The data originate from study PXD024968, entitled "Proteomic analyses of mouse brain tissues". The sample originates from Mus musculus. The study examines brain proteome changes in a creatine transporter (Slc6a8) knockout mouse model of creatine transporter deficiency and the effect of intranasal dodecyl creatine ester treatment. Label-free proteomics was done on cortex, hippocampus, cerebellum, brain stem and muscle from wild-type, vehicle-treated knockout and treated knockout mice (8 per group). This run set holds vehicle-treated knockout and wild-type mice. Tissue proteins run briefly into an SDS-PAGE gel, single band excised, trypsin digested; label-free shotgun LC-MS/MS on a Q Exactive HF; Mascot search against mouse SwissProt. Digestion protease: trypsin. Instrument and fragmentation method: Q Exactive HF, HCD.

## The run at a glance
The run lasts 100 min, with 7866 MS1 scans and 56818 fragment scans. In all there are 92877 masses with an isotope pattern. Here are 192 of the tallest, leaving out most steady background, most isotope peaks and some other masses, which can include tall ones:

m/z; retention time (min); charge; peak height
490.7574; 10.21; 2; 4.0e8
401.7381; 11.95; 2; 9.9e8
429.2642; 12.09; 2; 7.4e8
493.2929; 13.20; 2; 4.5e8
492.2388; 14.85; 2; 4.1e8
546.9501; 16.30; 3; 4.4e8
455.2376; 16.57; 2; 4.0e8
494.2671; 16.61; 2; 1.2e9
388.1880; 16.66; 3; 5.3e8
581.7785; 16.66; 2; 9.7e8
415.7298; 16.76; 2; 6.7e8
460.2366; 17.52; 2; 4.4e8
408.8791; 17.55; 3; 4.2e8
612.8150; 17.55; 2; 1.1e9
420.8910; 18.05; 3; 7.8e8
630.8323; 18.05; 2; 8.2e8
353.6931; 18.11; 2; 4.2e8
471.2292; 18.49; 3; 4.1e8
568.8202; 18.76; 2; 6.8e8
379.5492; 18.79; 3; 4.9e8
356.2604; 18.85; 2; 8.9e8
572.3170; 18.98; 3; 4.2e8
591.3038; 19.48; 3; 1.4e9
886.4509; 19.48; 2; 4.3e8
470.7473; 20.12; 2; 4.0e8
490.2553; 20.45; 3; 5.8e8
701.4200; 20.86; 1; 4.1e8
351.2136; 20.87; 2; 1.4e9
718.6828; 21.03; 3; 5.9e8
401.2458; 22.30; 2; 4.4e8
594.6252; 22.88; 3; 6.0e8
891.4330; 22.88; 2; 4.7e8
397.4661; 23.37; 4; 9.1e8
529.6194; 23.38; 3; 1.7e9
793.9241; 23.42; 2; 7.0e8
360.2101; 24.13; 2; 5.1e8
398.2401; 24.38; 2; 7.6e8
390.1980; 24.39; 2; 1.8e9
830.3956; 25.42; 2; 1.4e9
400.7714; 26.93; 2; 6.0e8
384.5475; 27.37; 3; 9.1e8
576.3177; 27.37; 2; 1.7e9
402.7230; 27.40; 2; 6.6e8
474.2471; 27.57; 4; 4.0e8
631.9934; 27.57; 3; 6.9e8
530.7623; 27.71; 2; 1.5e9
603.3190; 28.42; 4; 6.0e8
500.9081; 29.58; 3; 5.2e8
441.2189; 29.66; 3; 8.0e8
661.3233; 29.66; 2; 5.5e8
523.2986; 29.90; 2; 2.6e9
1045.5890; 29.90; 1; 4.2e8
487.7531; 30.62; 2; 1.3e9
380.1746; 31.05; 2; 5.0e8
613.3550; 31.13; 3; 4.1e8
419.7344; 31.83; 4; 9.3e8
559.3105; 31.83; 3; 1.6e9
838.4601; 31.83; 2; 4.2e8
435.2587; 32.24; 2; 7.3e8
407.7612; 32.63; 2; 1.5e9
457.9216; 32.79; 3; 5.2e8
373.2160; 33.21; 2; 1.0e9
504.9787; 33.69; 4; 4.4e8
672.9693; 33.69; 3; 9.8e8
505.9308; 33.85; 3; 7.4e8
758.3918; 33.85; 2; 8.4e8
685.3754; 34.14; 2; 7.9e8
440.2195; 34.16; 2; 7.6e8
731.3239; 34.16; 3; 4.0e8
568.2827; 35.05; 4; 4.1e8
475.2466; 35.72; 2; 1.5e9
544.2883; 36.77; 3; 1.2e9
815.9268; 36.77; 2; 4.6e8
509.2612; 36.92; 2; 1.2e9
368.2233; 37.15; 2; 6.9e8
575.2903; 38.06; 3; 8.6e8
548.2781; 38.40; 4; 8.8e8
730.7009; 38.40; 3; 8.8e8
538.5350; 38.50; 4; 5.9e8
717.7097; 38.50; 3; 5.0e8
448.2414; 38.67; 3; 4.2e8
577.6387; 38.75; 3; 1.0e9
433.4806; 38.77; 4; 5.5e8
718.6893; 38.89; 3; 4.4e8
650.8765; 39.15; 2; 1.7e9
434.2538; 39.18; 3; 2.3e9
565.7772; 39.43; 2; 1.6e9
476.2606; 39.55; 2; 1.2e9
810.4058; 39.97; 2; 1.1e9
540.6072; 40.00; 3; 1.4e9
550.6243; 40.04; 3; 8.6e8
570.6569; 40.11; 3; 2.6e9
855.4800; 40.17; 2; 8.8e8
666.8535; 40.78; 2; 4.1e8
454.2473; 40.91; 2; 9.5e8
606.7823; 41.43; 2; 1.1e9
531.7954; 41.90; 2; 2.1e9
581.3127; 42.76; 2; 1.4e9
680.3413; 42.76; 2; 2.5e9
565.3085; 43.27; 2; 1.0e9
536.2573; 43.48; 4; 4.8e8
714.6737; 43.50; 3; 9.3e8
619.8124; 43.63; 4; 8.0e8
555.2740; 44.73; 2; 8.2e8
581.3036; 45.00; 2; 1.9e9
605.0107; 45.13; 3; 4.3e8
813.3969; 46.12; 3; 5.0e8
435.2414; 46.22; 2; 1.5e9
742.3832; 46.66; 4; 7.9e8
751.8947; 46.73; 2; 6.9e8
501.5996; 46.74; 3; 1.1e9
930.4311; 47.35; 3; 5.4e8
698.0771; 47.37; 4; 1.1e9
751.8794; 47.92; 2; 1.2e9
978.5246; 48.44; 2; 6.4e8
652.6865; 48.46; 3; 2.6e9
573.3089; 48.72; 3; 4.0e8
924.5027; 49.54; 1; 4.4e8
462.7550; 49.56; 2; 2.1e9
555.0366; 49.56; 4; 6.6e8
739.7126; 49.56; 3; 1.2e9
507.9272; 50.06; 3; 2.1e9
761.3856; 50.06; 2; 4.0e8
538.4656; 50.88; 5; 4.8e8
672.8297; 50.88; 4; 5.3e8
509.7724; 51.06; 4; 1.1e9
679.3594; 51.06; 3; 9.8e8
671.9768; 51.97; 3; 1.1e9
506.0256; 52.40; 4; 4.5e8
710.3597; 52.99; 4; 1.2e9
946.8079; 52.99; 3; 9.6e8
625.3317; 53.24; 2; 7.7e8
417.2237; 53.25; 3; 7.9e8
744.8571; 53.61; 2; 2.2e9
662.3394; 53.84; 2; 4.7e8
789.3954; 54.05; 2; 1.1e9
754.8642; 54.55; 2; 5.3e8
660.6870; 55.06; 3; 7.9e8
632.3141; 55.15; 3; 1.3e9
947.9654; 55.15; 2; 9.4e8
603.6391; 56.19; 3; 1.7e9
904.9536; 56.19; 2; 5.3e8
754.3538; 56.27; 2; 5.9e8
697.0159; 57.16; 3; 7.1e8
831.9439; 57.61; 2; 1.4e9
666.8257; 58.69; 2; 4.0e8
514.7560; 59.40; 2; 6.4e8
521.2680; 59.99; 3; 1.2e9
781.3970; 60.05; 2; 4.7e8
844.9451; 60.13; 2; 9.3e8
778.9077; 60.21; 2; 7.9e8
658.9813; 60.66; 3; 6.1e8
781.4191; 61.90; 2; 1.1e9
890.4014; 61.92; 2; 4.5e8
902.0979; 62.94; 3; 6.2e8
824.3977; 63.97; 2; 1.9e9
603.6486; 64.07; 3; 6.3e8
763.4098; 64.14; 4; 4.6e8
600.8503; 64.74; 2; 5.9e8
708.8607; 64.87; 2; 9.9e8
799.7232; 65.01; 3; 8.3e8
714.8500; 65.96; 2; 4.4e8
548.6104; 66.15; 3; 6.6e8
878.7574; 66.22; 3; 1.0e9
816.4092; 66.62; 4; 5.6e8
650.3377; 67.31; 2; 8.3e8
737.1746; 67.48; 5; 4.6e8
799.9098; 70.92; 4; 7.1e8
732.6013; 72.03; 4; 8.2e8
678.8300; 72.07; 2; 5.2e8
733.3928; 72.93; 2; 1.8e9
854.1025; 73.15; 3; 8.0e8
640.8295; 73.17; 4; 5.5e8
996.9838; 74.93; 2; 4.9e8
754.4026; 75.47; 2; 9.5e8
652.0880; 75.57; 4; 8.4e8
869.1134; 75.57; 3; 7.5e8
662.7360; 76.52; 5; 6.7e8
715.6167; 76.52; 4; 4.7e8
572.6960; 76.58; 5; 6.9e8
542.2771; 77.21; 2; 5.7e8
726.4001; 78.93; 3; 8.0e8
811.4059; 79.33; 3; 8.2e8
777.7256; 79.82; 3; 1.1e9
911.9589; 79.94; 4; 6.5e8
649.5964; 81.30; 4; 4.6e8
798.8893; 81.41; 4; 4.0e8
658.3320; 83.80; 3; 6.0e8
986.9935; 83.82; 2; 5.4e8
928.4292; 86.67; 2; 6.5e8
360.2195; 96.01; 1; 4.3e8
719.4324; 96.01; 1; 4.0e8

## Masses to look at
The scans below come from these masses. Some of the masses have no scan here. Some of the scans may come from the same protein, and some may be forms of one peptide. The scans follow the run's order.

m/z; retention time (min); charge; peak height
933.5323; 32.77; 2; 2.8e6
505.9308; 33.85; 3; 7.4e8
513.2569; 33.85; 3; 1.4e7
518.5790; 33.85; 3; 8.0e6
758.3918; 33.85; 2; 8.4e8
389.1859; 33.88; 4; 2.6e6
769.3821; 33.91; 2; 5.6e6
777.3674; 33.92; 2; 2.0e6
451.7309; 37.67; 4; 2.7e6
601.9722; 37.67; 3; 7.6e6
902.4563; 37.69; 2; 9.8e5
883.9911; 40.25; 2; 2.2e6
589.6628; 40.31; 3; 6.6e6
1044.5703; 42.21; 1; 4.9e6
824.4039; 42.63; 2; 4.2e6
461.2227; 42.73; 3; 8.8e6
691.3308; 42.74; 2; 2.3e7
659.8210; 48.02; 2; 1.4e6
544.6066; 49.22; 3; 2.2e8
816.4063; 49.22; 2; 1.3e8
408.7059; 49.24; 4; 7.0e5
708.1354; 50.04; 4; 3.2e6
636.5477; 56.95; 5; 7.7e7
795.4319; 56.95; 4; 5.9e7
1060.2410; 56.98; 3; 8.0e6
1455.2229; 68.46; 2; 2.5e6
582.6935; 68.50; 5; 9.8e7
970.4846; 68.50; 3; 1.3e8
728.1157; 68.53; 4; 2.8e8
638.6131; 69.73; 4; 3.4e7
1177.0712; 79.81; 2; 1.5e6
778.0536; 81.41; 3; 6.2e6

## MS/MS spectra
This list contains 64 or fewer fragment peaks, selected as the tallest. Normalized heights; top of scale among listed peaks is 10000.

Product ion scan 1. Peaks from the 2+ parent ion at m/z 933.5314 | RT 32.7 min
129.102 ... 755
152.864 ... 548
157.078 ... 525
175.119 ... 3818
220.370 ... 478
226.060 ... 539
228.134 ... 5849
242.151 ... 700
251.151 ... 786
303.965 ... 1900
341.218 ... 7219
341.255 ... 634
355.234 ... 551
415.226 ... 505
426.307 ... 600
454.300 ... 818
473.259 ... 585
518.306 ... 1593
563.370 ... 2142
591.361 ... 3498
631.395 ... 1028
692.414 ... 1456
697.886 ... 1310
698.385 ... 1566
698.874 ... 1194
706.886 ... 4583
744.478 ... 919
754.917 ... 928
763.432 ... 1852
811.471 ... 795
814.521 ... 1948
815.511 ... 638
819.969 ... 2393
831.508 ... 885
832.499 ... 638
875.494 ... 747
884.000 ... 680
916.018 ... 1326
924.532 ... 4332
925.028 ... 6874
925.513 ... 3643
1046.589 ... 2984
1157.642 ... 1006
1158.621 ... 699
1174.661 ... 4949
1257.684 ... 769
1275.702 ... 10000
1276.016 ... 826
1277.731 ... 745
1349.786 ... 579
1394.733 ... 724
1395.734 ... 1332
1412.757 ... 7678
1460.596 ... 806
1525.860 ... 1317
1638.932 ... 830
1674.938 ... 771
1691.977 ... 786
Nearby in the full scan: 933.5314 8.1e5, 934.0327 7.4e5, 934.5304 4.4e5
Ion assignments: 129.102 y1-H2O, 228.134 b2, 242.151 int(QL), 251.151 int(LH), 341.218 b3, 355.234 int(QLL), 454.300 b4, 518.306 y4, 563.370 a5, 591.361 b5, 631.395 y5, 692.414 b6, 697.886 y12-H2O++, 698.385 y12-H2O++ 13C, 706.886 y12++, 744.478 y6, 754.917 y13-NH3++, 763.432 y13++, 811.471 y14-NH3++, 819.969 y14++, 831.508 y7, 875.494 y15-NH3++, 884.000 y15++, 924.532 p-H2O++, 925.028 p-NH3++, 1046.589 y9, 1157.642 y10-NH3, 1174.661 y10, 1257.684 y11-H2O, 1275.702 y11, 1394.733 y12-H2O, 1395.734 y12-NH3, 1412.757 y12, 1525.860 y13, 1638.932 y14
Top hit: VQLLHTQNTSLINT(+27.99)KK - leaning; VQLLHTQNTS(+27.99)LINTKK - doubtful; VQLLHTQNTSLINTK(+27.99)K - doubtful
Protein: Myosin-4 (Myh4, Q5SX39) (or a close relative)

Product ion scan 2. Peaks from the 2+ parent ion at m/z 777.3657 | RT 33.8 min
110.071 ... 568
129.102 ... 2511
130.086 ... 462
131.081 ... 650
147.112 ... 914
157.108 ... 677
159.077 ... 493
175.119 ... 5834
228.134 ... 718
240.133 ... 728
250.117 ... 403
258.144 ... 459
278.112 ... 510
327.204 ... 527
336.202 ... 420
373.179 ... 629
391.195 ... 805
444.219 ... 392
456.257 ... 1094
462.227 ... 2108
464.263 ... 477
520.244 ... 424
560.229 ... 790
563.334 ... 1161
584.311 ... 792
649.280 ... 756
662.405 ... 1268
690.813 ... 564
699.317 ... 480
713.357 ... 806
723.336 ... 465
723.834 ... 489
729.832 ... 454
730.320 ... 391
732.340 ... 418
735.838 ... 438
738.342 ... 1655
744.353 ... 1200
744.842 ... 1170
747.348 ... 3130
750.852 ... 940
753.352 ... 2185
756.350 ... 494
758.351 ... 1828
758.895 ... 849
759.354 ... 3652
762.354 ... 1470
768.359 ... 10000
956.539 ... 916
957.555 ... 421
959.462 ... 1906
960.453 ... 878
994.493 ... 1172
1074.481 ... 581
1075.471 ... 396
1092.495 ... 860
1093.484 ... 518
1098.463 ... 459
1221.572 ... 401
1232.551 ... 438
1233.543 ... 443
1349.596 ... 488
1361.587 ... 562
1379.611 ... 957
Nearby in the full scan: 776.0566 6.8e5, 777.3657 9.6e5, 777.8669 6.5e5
Ion assignments: 157.108 y1-H2O, 175.119 y1, 373.179 y3-H2O, 391.195 y3, 444.219 y4-H2O, 456.257 b4, 462.227 y4, 584.311 b5, 690.813 y12-NH3++, 699.317 y12++, 713.357 b6, 768.359 p-H2O++, 1074.481 b9-H2O, 1075.471 b9-NH3, 1092.495 b9, 1098.463 y9, 1232.551 b11-H2O, 1233.543 b11-NH3, 1361.587 b12-H2O, 1379.611 b12
Top hit: RVAEQELLDASER with a calcium ion in place of two protons (+37.947 Da); the site is not settled - fairly confident
Protein: Myosin-4 (Myh4, Q5SX39)

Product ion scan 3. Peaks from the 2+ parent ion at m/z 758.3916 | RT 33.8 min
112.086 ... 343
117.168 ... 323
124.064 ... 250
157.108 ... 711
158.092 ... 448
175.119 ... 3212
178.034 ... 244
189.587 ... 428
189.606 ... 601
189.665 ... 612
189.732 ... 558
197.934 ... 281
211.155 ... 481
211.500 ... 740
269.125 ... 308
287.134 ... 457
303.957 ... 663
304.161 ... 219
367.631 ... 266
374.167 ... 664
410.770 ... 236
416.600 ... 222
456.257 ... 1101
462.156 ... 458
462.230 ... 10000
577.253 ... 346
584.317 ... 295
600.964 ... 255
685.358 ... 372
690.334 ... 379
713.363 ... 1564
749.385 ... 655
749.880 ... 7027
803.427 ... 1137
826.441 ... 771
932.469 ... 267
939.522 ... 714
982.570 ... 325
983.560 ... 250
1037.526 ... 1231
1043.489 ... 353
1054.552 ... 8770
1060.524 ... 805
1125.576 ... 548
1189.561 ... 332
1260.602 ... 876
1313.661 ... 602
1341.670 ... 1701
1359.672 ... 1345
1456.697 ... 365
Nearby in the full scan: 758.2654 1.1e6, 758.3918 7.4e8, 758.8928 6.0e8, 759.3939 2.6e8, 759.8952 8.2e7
Compared with scan 2, the neutral mass is about 37.95 Da lighter. Recurring here: that scan's b4, b5, b6, y1 and y4. Moved by the same mass: scan 2's b9 to 1054.552, b12 to 1341.670, y9 to 1060.524.
Ion assignments: 112.086 Imm-R-NH3, 157.108 y1-H2O, 158.092 y1-NH3, 175.119 y1, 287.134 y2-NH3, 304.161 y2, 374.167 y3-NH3, 456.257 b4, 462.230 y4, 577.253 y5, 584.317 b5, 685.358 a6, 690.334 y6, 713.363 b6, 749.385 p-H2O++, 749.880 p-NH3++, 803.427 y7, 826.441 b7, 932.469 y8, 939.522 b8, 1037.526 b9-NH3, 1043.489 y9-NH3, 1054.552 b9, 1060.524 y9, 1125.576 b10, 1189.561 y10, 1260.602 y11, 1313.661 a12, 1341.670 b12, 1359.672 y12
Top hit: RVAEQELLDASER - confident
Protein: Myosin-4 (Myh4, Q5SX39)

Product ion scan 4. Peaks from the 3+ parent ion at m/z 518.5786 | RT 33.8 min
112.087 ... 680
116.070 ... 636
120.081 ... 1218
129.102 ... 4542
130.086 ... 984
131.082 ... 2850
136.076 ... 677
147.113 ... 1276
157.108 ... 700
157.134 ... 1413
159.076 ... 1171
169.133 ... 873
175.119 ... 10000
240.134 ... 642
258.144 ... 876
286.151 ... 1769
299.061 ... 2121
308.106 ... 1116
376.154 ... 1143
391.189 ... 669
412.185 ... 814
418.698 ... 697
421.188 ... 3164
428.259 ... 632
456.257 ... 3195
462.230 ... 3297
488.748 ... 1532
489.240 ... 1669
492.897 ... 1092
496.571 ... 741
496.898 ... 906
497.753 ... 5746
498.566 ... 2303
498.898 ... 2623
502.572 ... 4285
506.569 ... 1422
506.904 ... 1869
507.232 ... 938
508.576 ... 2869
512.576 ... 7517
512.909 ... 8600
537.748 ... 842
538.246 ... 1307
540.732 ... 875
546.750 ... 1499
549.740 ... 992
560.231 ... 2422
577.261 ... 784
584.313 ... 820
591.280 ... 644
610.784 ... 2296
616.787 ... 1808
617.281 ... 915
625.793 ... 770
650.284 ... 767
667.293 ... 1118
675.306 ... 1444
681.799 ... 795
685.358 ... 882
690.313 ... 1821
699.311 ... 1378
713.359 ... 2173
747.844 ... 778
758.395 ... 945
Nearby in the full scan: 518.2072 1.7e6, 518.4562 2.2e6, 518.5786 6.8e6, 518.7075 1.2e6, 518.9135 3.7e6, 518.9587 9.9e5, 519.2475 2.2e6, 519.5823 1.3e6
The same neutral mass as scan 2, in a different charge state and at about the same time. A modification may sit on another residue here, which would move the fragments between the two sites. Shared peaks include that scan's b4, b5, y1, y3, y4 and y12++.
Ion assignments: 112.087 Imm-R-NH3, 120.081 b2-NH3++, 131.082 int(AS-CO), 157.108 y1-H2O, 159.076 int(AS), 175.119 y1, 286.151 y2-H2O, 376.154 b6++, 391.189 y3, 428.259 a4, 456.257 b4, 462.230 y4, 489.240 b8++, 512.576 p-H2O+++, 512.909 p-NH3+++, 537.748 b9-H2O++, 538.246 b9-NH3++, 540.732 y9-H2O++, 546.750 b9++, 549.740 y9++, 560.231 y5-NH3, 577.261 y5, 584.313 b5, 616.787 b11-H2O++, 617.281 b11-NH3++, 625.793 b11++, 681.799 b12-NH3++, 690.313 b12++, 699.311 y12++
Top hit: RVAEQELLDASER with a calcium ion in place of two protons (+37.947 Da); the site is not settled - fairly confident
Protein: Myosin-4 (Myh4, Q5SX39)

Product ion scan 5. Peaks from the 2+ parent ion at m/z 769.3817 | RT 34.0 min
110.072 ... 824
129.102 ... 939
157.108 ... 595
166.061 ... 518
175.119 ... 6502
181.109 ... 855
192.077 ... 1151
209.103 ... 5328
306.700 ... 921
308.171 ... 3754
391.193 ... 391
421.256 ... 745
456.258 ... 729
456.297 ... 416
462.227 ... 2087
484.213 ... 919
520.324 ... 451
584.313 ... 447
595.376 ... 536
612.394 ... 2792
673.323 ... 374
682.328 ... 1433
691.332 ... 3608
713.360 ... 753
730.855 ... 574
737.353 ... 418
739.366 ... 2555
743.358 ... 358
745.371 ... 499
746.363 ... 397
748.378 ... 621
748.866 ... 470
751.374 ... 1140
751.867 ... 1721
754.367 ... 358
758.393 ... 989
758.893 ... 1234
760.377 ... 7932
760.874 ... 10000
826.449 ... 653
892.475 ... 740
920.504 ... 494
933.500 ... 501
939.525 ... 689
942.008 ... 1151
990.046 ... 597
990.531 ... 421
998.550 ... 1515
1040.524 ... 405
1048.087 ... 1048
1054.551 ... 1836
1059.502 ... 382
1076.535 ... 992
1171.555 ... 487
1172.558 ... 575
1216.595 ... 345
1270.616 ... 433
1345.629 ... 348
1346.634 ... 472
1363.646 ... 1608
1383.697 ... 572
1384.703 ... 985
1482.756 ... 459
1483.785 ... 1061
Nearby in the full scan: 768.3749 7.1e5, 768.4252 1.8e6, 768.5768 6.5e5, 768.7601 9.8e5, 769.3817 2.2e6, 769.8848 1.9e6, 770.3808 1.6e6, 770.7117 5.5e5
Compared with scan 3, this peptide measures about 21.98 Da heavier. Shared peaks include that scan's b4, b5, b6, b7, b8, y1 and y4. Shifted by that mass: scan 3's b9 to 1076.535, b12 to 1363.646.
Ion assignments: 157.108 y1-H2O, 175.119 y1, 391.193 y3, 456.258 b4, 462.227 y4, 584.313 b5, 673.323 b12-H2O++, 682.328 b12++, 691.332 y12++, 713.360 b6, 760.377 p-H2O++, 760.874 p-NH3++, 826.449 b7, 939.525 b8, 1059.502 b9-NH3, 1076.535 b9, 1216.595 b11-H2O, 1345.629 b12-H2O, 1346.634 b12-H2O 13C, 1363.646 b12
Top hit: RVAEQELLDASER with a sodium ion in place of a proton (+21.982 Da) (unlocalised) - fairly confident
Protein: Myosin-4 (Myh4, Q5SX39)

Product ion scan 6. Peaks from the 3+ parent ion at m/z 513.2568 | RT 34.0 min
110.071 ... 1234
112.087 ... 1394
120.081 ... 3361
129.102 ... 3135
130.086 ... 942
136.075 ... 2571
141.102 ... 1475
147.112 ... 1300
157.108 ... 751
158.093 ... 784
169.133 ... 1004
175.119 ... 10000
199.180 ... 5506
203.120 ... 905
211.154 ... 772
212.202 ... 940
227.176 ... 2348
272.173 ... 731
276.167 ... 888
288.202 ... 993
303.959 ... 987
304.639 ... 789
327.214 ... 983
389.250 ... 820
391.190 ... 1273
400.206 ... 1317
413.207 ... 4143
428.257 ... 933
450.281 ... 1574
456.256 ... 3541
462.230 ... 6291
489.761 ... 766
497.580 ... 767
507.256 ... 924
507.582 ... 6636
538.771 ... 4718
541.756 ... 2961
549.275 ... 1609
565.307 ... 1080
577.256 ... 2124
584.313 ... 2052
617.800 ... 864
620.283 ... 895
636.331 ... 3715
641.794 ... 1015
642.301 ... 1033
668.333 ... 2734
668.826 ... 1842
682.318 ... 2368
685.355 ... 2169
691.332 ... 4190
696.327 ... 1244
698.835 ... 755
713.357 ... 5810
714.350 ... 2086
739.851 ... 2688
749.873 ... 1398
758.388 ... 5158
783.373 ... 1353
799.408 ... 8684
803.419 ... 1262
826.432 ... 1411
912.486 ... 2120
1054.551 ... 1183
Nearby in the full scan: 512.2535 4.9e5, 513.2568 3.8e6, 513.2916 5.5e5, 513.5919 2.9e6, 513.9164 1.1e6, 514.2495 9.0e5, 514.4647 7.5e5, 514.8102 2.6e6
Same neutral mass as scan 5, at another charge and at about the same time. Shared peaks include that scan's b5, b6, b7, b12++, y1, y3, y4 and y12++.
Ion assignments: 112.087 Imm-R-NH3, 120.081 b2-NH3++, 157.108 y1-H2O, 158.093 y1-NH3, 175.119 y1, 199.180 int(LL-CO), 227.176 int(LL), 327.214 b3, 391.190 y3, 413.207 y7++, 456.256 b4, 462.230 y4, 507.256 p-H2O+++, 507.582 p-NH3+++, 538.771 b9++, 541.756 y9++, 584.313 b5, 617.800 b11++, 641.794 y11++, 642.301 y11++ 13C, 682.318 b12++, 691.332 y12++, 696.327 b6-NH3, 713.357 b6, 826.432 b7
Top hit: RVAEQELLDASER and a sodium ion in place of a proton (+21.982 Da), position not fixed by the fragments - fairly confident
Protein: Myosin-4 (Myh4, Q5SX39)

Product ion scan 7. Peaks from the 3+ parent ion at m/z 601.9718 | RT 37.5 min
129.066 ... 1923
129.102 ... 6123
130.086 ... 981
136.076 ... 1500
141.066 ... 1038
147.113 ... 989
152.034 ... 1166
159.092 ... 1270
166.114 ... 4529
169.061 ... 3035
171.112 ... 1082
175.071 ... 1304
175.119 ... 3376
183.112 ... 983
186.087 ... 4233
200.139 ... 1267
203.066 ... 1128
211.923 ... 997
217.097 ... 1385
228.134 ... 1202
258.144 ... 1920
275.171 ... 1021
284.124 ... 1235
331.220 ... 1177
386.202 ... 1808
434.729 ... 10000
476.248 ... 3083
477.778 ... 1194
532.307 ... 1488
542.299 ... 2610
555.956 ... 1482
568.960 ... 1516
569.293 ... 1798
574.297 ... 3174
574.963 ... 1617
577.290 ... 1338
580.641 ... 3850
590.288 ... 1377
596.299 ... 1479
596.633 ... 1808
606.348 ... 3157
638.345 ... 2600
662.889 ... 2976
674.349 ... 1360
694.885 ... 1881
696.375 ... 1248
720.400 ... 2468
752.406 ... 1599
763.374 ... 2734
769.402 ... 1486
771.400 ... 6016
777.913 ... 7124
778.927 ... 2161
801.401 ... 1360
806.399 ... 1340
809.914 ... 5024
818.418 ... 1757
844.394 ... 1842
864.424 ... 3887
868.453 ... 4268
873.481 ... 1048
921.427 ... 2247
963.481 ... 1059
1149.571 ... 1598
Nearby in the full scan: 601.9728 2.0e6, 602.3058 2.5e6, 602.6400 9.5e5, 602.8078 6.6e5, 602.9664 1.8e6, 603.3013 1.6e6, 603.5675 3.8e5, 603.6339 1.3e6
Ion assignments: 166.114 y2++, 169.061 b2-NH3, 175.119 y1, 186.087 b2, 331.220 y2, 386.202 int(KEQ), 542.299 y4-NH3, 574.297 y9++, 580.641 p-CH4SO+++, 596.299 p-NH3+++, 596.633 p-NH3+++ 13C, 606.348 y10-CH4SO++, 638.345 y10++, 662.889 y11-CH4SO++, 694.885 y11++, 720.400 y12-CH4SO++, 752.406 y12++, 777.913 y13-CH4SO++, 801.401 y13-NH3++, 806.399 b14-H2O++, 809.914 y13++
Top hit: GQDDLKEQLAM(+15.99)VERR - confident
Protein: Myosin-4 (Myh4, Q5SX39)

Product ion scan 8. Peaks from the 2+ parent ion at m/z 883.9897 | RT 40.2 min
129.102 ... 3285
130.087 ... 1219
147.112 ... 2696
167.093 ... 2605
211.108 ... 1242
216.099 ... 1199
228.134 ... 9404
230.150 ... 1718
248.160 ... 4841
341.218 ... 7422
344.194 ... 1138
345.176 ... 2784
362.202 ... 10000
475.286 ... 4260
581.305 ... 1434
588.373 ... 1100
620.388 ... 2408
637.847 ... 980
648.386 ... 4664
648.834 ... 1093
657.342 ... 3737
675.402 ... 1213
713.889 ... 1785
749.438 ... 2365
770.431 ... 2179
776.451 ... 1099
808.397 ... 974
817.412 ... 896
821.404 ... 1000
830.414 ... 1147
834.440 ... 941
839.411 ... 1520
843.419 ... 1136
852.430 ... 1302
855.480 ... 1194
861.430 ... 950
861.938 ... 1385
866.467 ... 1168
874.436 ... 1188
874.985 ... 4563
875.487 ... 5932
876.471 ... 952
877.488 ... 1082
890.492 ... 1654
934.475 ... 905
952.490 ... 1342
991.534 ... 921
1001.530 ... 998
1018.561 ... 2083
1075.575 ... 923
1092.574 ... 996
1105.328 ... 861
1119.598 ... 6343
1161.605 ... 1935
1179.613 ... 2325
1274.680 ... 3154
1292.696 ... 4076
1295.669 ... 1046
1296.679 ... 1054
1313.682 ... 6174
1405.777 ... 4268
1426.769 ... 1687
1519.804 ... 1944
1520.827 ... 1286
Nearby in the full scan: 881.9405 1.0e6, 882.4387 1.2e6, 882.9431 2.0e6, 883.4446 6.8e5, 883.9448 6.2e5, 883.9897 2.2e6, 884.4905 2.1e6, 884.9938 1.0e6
Ion assignments: 129.102 y1-H2O, 130.087 y1-NH3, 147.112 y1, 211.108 b2-NH3, 216.099 int(NT), 228.134 b2, 230.150 y2-H2O, 248.160 y2, 341.218 b3, 344.194 y3-H2O, 345.176 y3-NH3, 362.202 y3, 475.286 y4, 581.305 b10-H2O++, 588.373 y5, 620.388 a5, 637.847 b11-H2O++, 648.386 b5, 648.834 y11-NH3++, 657.342 y11++, 675.402 y6, 713.889 y12++, 749.438 b6, 770.431 y13++, 776.451 y7, 874.985 p-H2O++, 875.487 p-H2O++ 13C, 877.488 b7, 890.492 y8, 991.534 b8, 1001.530 y9-NH3, 1018.561 y9, 1092.574 b9, 1119.598 y10, 1161.605 b10-H2O, 1179.613 b10, 1274.680 b11-H2O, 1292.696 b11, 1295.669 y11-H2O, 1296.679 y11-H2O 13C, 1313.682 y11, 1405.777 b12, 1426.769 y12
Top hit: VQLLH(+57.02)TQNTSLINTK - fairly confident
Protein: Myosin-4 (Myh4, Q5SX39) (or a close relative)

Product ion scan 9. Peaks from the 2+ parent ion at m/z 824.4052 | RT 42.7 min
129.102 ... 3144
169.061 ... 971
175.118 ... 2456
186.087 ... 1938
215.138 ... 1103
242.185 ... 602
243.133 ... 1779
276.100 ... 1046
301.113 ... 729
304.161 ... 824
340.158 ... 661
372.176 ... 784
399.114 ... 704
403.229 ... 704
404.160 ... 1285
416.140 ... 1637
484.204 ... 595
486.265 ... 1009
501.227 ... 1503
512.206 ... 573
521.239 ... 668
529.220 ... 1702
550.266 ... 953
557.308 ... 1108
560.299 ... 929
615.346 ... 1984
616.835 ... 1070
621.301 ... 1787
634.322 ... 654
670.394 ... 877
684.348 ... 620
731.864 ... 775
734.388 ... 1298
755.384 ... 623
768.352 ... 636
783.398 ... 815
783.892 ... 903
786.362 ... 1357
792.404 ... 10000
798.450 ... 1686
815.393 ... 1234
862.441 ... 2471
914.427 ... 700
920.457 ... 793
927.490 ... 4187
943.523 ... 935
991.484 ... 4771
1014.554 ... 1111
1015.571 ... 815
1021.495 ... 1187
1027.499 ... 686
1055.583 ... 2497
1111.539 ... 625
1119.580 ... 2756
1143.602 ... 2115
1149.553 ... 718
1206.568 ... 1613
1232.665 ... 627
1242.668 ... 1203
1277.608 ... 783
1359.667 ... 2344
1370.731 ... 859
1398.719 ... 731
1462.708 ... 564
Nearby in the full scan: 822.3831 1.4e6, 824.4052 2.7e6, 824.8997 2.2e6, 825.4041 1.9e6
Relative to scan 7, the neutral mass is about 156.10 Da lighter. The peaks in common include that scan's b2 and y1. Shifted by that mass, divided by the ion's charge: scan 7's y10++ to 560.299 (y9++ here), y11++ to 616.835 (y10++ here), y13++ to 731.864 (y12++ here).
Ion assignments: 169.061 b2-NH3, 175.118 y1, 186.087 b2, 301.113 b3, 304.161 y2, 399.114 b4-NH3, 403.229 y3, 416.140 b4, 486.265 y4-CH4SO, 501.227 a5, 529.220 b5, 550.266 y4, 560.299 y9++, 616.835 y10++, 621.301 y5, 731.864 y12++, 734.388 y6, 768.352 b7-H2O, 786.362 b7, 792.404 p-CH4SO++, 798.450 y7-CH4SO, 815.393 p-H2O++, 862.441 y7, 914.427 b8, 927.490 y8-CH4SO, 991.484 y8, 1027.499 b9, 1055.583 y9-CH4SO, 1119.580 y9, 1232.665 y10, 1398.719 y12-CH4SO, 1462.708 y12
Top hit: GQDDLKEQLAM(+15.99)VER - confident
Protein: Myosin-4 (Myh4, Q5SX39)
Likely interfering peptide: LEEAGGATSAQIEMNK [z=2] - 243.133 b2, 372.176 b3, 521.239 y4, 634.322 y5, 1021.495 y9, 1149.553 y11, 1206.568 y12, 1277.608 y13

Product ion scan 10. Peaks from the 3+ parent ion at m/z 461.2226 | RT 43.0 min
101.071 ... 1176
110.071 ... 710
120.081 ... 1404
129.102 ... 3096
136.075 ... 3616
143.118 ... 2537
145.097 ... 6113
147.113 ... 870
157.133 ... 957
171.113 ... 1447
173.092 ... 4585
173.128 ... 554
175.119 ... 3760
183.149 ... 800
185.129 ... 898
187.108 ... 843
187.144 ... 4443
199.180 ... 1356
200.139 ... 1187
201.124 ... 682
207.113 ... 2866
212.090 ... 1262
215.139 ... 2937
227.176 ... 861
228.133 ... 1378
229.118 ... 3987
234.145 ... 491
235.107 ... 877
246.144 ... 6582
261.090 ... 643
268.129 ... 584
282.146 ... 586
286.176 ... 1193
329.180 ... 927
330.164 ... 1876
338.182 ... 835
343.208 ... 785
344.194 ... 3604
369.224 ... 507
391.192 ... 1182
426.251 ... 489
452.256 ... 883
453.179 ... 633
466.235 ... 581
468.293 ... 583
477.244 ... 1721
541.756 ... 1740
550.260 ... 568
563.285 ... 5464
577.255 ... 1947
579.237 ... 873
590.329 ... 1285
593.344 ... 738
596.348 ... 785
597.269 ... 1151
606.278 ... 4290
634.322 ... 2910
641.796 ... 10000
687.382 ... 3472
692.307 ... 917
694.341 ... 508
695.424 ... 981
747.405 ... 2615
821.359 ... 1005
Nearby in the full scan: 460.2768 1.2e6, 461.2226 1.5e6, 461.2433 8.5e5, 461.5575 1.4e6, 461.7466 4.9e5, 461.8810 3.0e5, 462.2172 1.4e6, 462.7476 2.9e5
Compared with scan 6, the neutral mass is about 156.10 Da lighter. Shared peaks include that scan's y1, y3, y9++ and y11++. Moved by the same mass: that scan's b3 to 171.113 (b2 here).
Ion assignments: 101.071 Imm-Q, 143.118 a2, 171.113 b2, 175.119 y1, 282.146 b3-H2O, 391.192 y3, 541.756 y9++, 577.255 y5, 579.237 b5, 597.269 y10-H2O++, 606.278 y10++, 641.796 y11++
Top hit: VAEQELLDASER, carrying a sodium ion in place of a proton (+21.982 Da) at an undetermined site - fairly confident
Protein: Myosin-4 (Myh4, Q5SX39)

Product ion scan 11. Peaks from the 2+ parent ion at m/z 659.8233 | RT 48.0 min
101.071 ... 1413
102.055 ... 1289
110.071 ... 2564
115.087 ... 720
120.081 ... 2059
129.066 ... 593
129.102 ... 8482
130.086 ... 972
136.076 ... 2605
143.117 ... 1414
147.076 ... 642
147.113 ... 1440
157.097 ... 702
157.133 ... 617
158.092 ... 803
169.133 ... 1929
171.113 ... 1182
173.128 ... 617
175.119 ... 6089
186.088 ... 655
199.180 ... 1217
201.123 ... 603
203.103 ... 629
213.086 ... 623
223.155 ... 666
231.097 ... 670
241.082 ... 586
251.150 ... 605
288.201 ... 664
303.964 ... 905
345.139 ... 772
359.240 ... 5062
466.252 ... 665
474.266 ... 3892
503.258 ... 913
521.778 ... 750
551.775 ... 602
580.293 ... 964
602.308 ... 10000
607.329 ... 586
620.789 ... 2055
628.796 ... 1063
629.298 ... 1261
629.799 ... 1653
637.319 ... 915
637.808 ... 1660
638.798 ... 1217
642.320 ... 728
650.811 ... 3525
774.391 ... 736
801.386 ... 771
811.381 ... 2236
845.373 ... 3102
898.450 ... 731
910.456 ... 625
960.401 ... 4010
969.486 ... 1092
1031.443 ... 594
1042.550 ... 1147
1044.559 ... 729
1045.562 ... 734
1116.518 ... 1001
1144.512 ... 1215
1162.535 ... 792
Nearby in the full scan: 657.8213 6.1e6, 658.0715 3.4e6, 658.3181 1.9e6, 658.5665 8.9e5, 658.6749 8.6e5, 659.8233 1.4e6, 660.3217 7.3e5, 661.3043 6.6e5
Ion assignments: 101.071 Imm-Q, 110.071 Imm-H, 158.092 y1-NH3, 175.119 y1, 223.155 int(LH-CO), 251.150 int(LH), 288.201 y2, 345.139 b3, 359.240 y3, 474.266 y4, 602.308 y10++, 650.811 p-H2O++, 845.373 b7, 960.401 b8, 1031.443 b9, 1144.512 b10
Top hit: DTQLHLDDALR + a sodium ion in place of a proton (+21.982 Da) (site open) - fairly confident
Protein: Myosin-4 (Myh4, Q5SX39) (or a close relative)

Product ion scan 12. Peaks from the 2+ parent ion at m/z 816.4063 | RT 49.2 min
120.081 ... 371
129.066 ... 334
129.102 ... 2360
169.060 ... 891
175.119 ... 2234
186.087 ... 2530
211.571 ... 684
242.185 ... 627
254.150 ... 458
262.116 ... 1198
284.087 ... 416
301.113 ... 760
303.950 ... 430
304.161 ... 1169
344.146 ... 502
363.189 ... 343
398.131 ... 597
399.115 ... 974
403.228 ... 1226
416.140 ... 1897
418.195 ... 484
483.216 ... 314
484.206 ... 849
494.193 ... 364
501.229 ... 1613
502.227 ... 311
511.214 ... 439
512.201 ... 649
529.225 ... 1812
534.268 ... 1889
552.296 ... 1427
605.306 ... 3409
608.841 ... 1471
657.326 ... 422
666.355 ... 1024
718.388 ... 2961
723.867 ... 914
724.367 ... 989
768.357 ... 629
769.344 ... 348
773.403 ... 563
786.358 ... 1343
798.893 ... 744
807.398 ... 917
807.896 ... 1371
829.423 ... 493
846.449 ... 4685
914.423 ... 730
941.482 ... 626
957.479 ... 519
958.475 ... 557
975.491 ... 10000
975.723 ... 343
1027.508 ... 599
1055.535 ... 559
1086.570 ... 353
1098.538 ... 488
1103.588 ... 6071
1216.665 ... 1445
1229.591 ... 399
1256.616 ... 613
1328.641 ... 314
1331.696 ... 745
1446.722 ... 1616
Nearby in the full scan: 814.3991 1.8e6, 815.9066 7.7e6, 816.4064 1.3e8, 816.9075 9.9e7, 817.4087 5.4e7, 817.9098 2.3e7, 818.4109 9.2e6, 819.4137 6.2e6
Against scan 9, the neutral mass is about 16.00 Da lighter. Shared peaks include scan 9's b4, b5, b7, b8, b9, y1, y2 and y3. Moved by the same mass: scan 9's y4 to 534.268, y5 to 605.306, y6 to 718.388, y7 to 846.449, y8 to 975.491.
Ion assignments: 169.060 b2-NH3, 175.119 y1, 186.087 b2, 242.185 int(LK), 284.087 b3-NH3, 301.113 b3, 304.161 y2, 344.146 int(DDL), 398.131 b4-H2O, 399.115 b4-NH3, 403.228 y3, 416.140 b4, 501.229 a5, 511.214 b5-H2O, 512.201 b5-NH3, 529.225 b5, 534.268 y4, 552.296 y9++, 605.306 y5, 608.841 y10++, 657.326 b6, 666.355 y11++, 718.388 y6, 723.867 y12++, 724.367 y12++ 13C, 768.357 b7-H2O, 769.344 b7-NH3, 786.358 b7, 807.398 p-H2O++, 807.896 p-NH3++, 829.423 y7-NH3, 846.449 y7, 914.423 b8, 957.479 y8-H2O, 958.475 y8-NH3, 975.491 y8, 1027.508 b9, 1086.570 y9-NH3, 1098.538 b10, 1103.588 y9, 1216.665 y10, 1229.591 b11, 1328.641 b12, 1331.696 y11, 1446.722 y12
Top hit: GQDDLKEQLAMVER - confident
Protein: Myosin-4 (Myh4, Q5SX39)

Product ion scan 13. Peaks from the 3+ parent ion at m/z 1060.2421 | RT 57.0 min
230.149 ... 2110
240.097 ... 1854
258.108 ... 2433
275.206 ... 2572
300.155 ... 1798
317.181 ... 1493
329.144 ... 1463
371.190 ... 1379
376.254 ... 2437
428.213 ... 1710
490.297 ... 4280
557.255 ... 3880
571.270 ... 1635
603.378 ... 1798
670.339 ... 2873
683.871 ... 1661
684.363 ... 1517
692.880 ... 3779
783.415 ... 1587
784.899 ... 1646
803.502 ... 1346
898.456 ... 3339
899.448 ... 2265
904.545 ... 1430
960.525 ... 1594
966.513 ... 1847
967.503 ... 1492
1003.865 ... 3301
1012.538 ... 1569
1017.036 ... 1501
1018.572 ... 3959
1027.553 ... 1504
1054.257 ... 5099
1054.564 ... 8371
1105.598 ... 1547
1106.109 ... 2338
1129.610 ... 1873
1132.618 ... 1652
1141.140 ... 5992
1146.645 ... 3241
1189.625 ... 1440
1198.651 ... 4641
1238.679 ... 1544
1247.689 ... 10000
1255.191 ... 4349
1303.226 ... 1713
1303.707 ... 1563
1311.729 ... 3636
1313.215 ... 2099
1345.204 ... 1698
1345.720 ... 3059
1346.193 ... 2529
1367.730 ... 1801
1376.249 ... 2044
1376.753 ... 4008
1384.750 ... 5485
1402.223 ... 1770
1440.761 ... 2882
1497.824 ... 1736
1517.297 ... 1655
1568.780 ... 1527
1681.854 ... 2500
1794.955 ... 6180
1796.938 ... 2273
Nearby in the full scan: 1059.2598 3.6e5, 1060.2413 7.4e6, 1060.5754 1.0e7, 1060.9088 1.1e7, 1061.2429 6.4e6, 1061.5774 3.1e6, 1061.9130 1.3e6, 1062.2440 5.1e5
Ion assignments: 230.149 int(TK), 240.097 int(EQ-H2O), 258.108 int(EQ), 275.206 y2, 300.155 b3, 329.144 int(AEQ), 371.190 int(QEL), 376.254 y3, 428.213 b4, 490.297 y4, 557.255 b5, 603.378 y5, 670.339 b6, 683.871 y12-H2O++, 684.363 y12-NH3++, 692.880 y12++, 783.415 b7, 784.899 b14++, 803.502 y7, 898.456 b8, 904.545 y8, 960.525 y25+++, 966.513 b17++, 1017.036 b18++, 1018.572 y9, 1054.564 p-NH3+++, 1105.598 y19++, 1106.109 y19++ 13C, 1129.610 y10-NH3, 1132.618 y20-NH3++, 1141.140 y20++, 1146.645 y10, 1189.625 y21-H2O++, 1198.651 y21++, 1247.689 y11, 1255.191 y22++, 1303.226 y23-NH3++, 1311.729 y23++, 1345.204 b24++, 1367.730 y12-NH3, 1376.249 y24++, 1376.753 y24++ 13C, 1384.750 y12, 1402.223 b25++, 1497.824 y13, 1568.780 b14, 1681.854 b15, 1794.955 b16
Top hit: VAEQELLDASERVQLLHTQNTSLINTKK - confident
Protein: Myosin-4 (Myh4, Q5SX39)

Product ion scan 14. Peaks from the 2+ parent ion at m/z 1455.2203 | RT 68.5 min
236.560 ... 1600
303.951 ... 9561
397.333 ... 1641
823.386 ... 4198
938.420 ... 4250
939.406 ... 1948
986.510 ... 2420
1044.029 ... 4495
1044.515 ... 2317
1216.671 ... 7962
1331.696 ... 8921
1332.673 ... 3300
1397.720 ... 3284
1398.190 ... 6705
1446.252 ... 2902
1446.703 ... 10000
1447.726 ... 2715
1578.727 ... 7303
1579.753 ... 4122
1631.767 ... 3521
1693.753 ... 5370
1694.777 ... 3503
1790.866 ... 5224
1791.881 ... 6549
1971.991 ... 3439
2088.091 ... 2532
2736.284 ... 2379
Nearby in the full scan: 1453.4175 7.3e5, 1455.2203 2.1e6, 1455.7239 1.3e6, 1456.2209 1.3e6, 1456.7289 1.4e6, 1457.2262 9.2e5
Compared with scan 12, this peptide measures about 1277.63 Da heavier. Shared peaks include scan 12's y10, y11 and y12. Shifted by that mass: scan 12's b3 to 1578.727 (b14 here), b4 to 1693.753 (b15 here).
Ion assignments: 823.386 b7, 938.420 b8, 986.510 y17++, 1044.029 y18++, 1216.671 y10, 1331.696 y11, 1397.720 y24++, 1446.703 y12, 1578.727 b14, 1631.767 y14, 1693.753 b15, 1971.991 y17
Top hit: DTQLHLDDALRGQDDLKEQLAMVER - fairly confident
Protein: Myosin-4 (Myh4, Q5SX39)

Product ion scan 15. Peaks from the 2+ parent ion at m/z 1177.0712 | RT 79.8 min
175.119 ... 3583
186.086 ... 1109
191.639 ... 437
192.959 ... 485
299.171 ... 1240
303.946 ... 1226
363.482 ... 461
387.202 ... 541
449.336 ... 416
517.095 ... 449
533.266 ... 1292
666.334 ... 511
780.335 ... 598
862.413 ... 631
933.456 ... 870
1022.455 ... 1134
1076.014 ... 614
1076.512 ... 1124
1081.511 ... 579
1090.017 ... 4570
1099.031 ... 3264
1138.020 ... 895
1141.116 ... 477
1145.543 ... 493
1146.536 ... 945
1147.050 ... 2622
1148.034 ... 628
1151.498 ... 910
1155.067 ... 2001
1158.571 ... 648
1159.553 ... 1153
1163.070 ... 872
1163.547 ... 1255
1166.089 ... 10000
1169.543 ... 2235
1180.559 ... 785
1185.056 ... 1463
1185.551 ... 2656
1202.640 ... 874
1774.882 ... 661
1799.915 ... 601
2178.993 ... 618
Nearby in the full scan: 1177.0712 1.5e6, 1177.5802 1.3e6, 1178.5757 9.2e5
Ion assignments: 175.119 y1, 186.086 b2, 299.171 b3, 387.202 y3-H2O, 533.266 y4, 780.335 b7, 862.413 y7, 933.456 y8, 1022.455 b9, 1076.014 y18-NH3++, 1076.512 y18-NH3++ 13C, 1081.511 b19-NH3++, 1090.017 b19++, 1151.498 b10, 1202.640 y10, 2178.993 b19
Top hit: ANLMQAEIEELRASLEQTER and a sodium ion in place of a proton (+21.982 Da), position not fixed by the fragments - tentative
Protein: Myosin-4 (Myh4, Q5SX39), if the peptide is right

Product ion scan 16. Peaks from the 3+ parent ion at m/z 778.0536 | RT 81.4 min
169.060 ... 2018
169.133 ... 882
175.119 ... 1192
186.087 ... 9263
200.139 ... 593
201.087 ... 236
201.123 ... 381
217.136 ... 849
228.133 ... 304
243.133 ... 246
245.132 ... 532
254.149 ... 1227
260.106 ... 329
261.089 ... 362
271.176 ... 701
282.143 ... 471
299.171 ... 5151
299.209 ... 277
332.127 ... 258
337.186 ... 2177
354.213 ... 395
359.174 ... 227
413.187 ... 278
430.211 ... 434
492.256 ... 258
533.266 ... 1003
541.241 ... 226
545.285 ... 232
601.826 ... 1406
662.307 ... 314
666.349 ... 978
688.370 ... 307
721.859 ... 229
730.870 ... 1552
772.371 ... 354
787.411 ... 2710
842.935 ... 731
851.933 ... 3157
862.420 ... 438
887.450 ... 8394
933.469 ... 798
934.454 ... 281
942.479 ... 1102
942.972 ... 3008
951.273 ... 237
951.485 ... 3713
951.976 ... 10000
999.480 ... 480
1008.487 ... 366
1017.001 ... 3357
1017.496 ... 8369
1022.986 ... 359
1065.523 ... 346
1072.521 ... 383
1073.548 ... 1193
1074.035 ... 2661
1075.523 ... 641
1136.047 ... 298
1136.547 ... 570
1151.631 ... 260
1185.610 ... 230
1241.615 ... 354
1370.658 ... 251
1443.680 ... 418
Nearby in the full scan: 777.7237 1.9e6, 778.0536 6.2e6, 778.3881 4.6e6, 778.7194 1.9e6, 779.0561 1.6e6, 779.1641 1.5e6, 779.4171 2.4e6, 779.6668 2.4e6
Ion assignments: 169.060 b2-NH3, 175.119 y1, 186.087 b2, 200.139 int(NL-CO), 201.087 int(Q(+0.98)A), 201.123 int(SL), 217.136 int(LM-CO), 228.133 int(NL), 243.133 int(EI), 245.132 int(LM), 261.089 int(MQ(+0.98)), 271.176 a3, 282.143 b3-NH3, 299.171 b3, 332.127 int(MQ(+0.98)A), 359.174 int(NLM), 413.187 b4-NH3, 430.211 b4, 533.266 y4, 541.241 b5-H2O, 545.285 y9++, 601.826 y10++, 662.307 y5, 666.349 y11++, 721.859 y12-H2O++, 730.870 y12++, 772.371 p-NH3+++, 787.411 y13++, 842.935 y14-H2O++, 851.933 y14++, 862.420 y7, 887.450 y15++, 933.469 y8, 942.972 y16-H2O++, 951.976 y16++, 1008.487 y17-H2O++, 1017.496 y17++, 1065.523 y18-NH3++, 1074.035 y18++
Top hit: ANLMQ(+0.98)AEIEELRASLEQTER - fairly confident; ANLMQAEIEELRASLEQTER with an M+1 precursor - doubtful
Protein: Myosin-4 (Myh4, Q5SX39)

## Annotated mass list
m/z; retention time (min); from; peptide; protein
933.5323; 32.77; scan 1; VQLLHTQNTSLINT(+27.99)KK (site uncertain); Myh4 (or a close relative)
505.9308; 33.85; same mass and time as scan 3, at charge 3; RVAEQELLDASER; Myh4
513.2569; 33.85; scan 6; RVAEQELLDASER and a sodium ion in place of a proton (+21.982 Da), position not fixed by the fragments; Myh4
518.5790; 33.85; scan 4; RVAEQELLDASER, carrying a calcium ion in place of two protons (+37.947 Da) at an undetermined site; Myh4
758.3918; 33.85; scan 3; RVAEQELLDASER; Myh4
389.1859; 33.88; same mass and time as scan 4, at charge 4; RVAEQELLDASER + a calcium ion in place of two protons (+37.947 Da) (site open); Myh4
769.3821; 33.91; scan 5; RVAEQELLDASER, carrying a sodium ion in place of a proton (+21.982 Da) at an undetermined site; Myh4
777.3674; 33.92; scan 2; RVAEQELLDASER plus a calcium ion in place of two protons (+37.947 Da), site not determined; Myh4
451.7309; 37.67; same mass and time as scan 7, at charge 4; GQDDLKEQLAM(+15.99)VERR; Myh4
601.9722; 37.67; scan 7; GQDDLKEQLAM(+15.99)VERR; Myh4
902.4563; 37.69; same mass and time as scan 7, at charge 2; GQDDLKEQLAM(+15.99)VERR; Myh4
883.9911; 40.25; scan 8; VQLLH(+57.02)TQNTSLINTK; Myh4 (or a close relative)
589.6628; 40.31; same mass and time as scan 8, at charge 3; VQLLH(+57.02)TQNTSLINTK; Myh4 (or a close relative)
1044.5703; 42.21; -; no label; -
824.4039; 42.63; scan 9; GQDDLKEQLAM(+15.99)VER; Myh4
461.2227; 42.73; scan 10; VAEQELLDASER and a sodium ion in place of a proton (+21.982 Da), position not fixed by the fragments; Myh4
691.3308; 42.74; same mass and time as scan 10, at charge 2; VAEQELLDASER and a sodium ion in place of a proton (+21.982 Da), position not fixed by the fragments; Myh4
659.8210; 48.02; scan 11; DTQLHLDDALR with a sodium ion in place of a proton (+21.982 Da) (unlocalised); Myh4 (or a close relative)
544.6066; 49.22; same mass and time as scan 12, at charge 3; GQDDLKEQLAMVER; Myh4
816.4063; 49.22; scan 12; GQDDLKEQLAMVER; Myh4
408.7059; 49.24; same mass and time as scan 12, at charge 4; GQDDLKEQLAMVER; Myh4
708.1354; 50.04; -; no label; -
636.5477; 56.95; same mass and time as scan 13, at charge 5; VAEQELLDASERVQLLHTQNTSLINTKK; Myh4
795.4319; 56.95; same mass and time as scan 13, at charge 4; VAEQELLDASERVQLLHTQNTSLINTKK; Myh4
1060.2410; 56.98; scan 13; VAEQELLDASERVQLLHTQNTSLINTKK; Myh4
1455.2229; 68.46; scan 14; DTQLHLDDALRGQDDLKEQLAMVER; Myh4
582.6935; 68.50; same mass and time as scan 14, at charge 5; DTQLHLDDALRGQDDLKEQLAMVER; Myh4
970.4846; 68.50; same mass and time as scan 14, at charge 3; DTQLHLDDALRGQDDLKEQLAMVER; Myh4
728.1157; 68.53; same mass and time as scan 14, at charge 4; DTQLHLDDALRGQDDLKEQLAMVER; Myh4
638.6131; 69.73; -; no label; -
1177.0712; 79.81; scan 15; ANLMQAEIEELRASLEQTER with a sodium ion in place of a proton (+21.982 Da) (unlocalised) (only a guess); Myh4, if the peptide is right
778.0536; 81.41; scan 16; ANLMQ(+0.98)AEIEELRASLEQTER; Myh4

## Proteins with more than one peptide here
- Scans 1, 2, 3, 4, 5, 6, 7, 8, 9, 10, 11, 12, 13, 14 and 16: 10 peptides of Myosin-4 (Myh4, Q5SX39). These scans cover residues 1656-1701 and 1704-1732 of its 1939 residues. 3 of the peptides could also come from a close relative. Scan 15 may belong here too.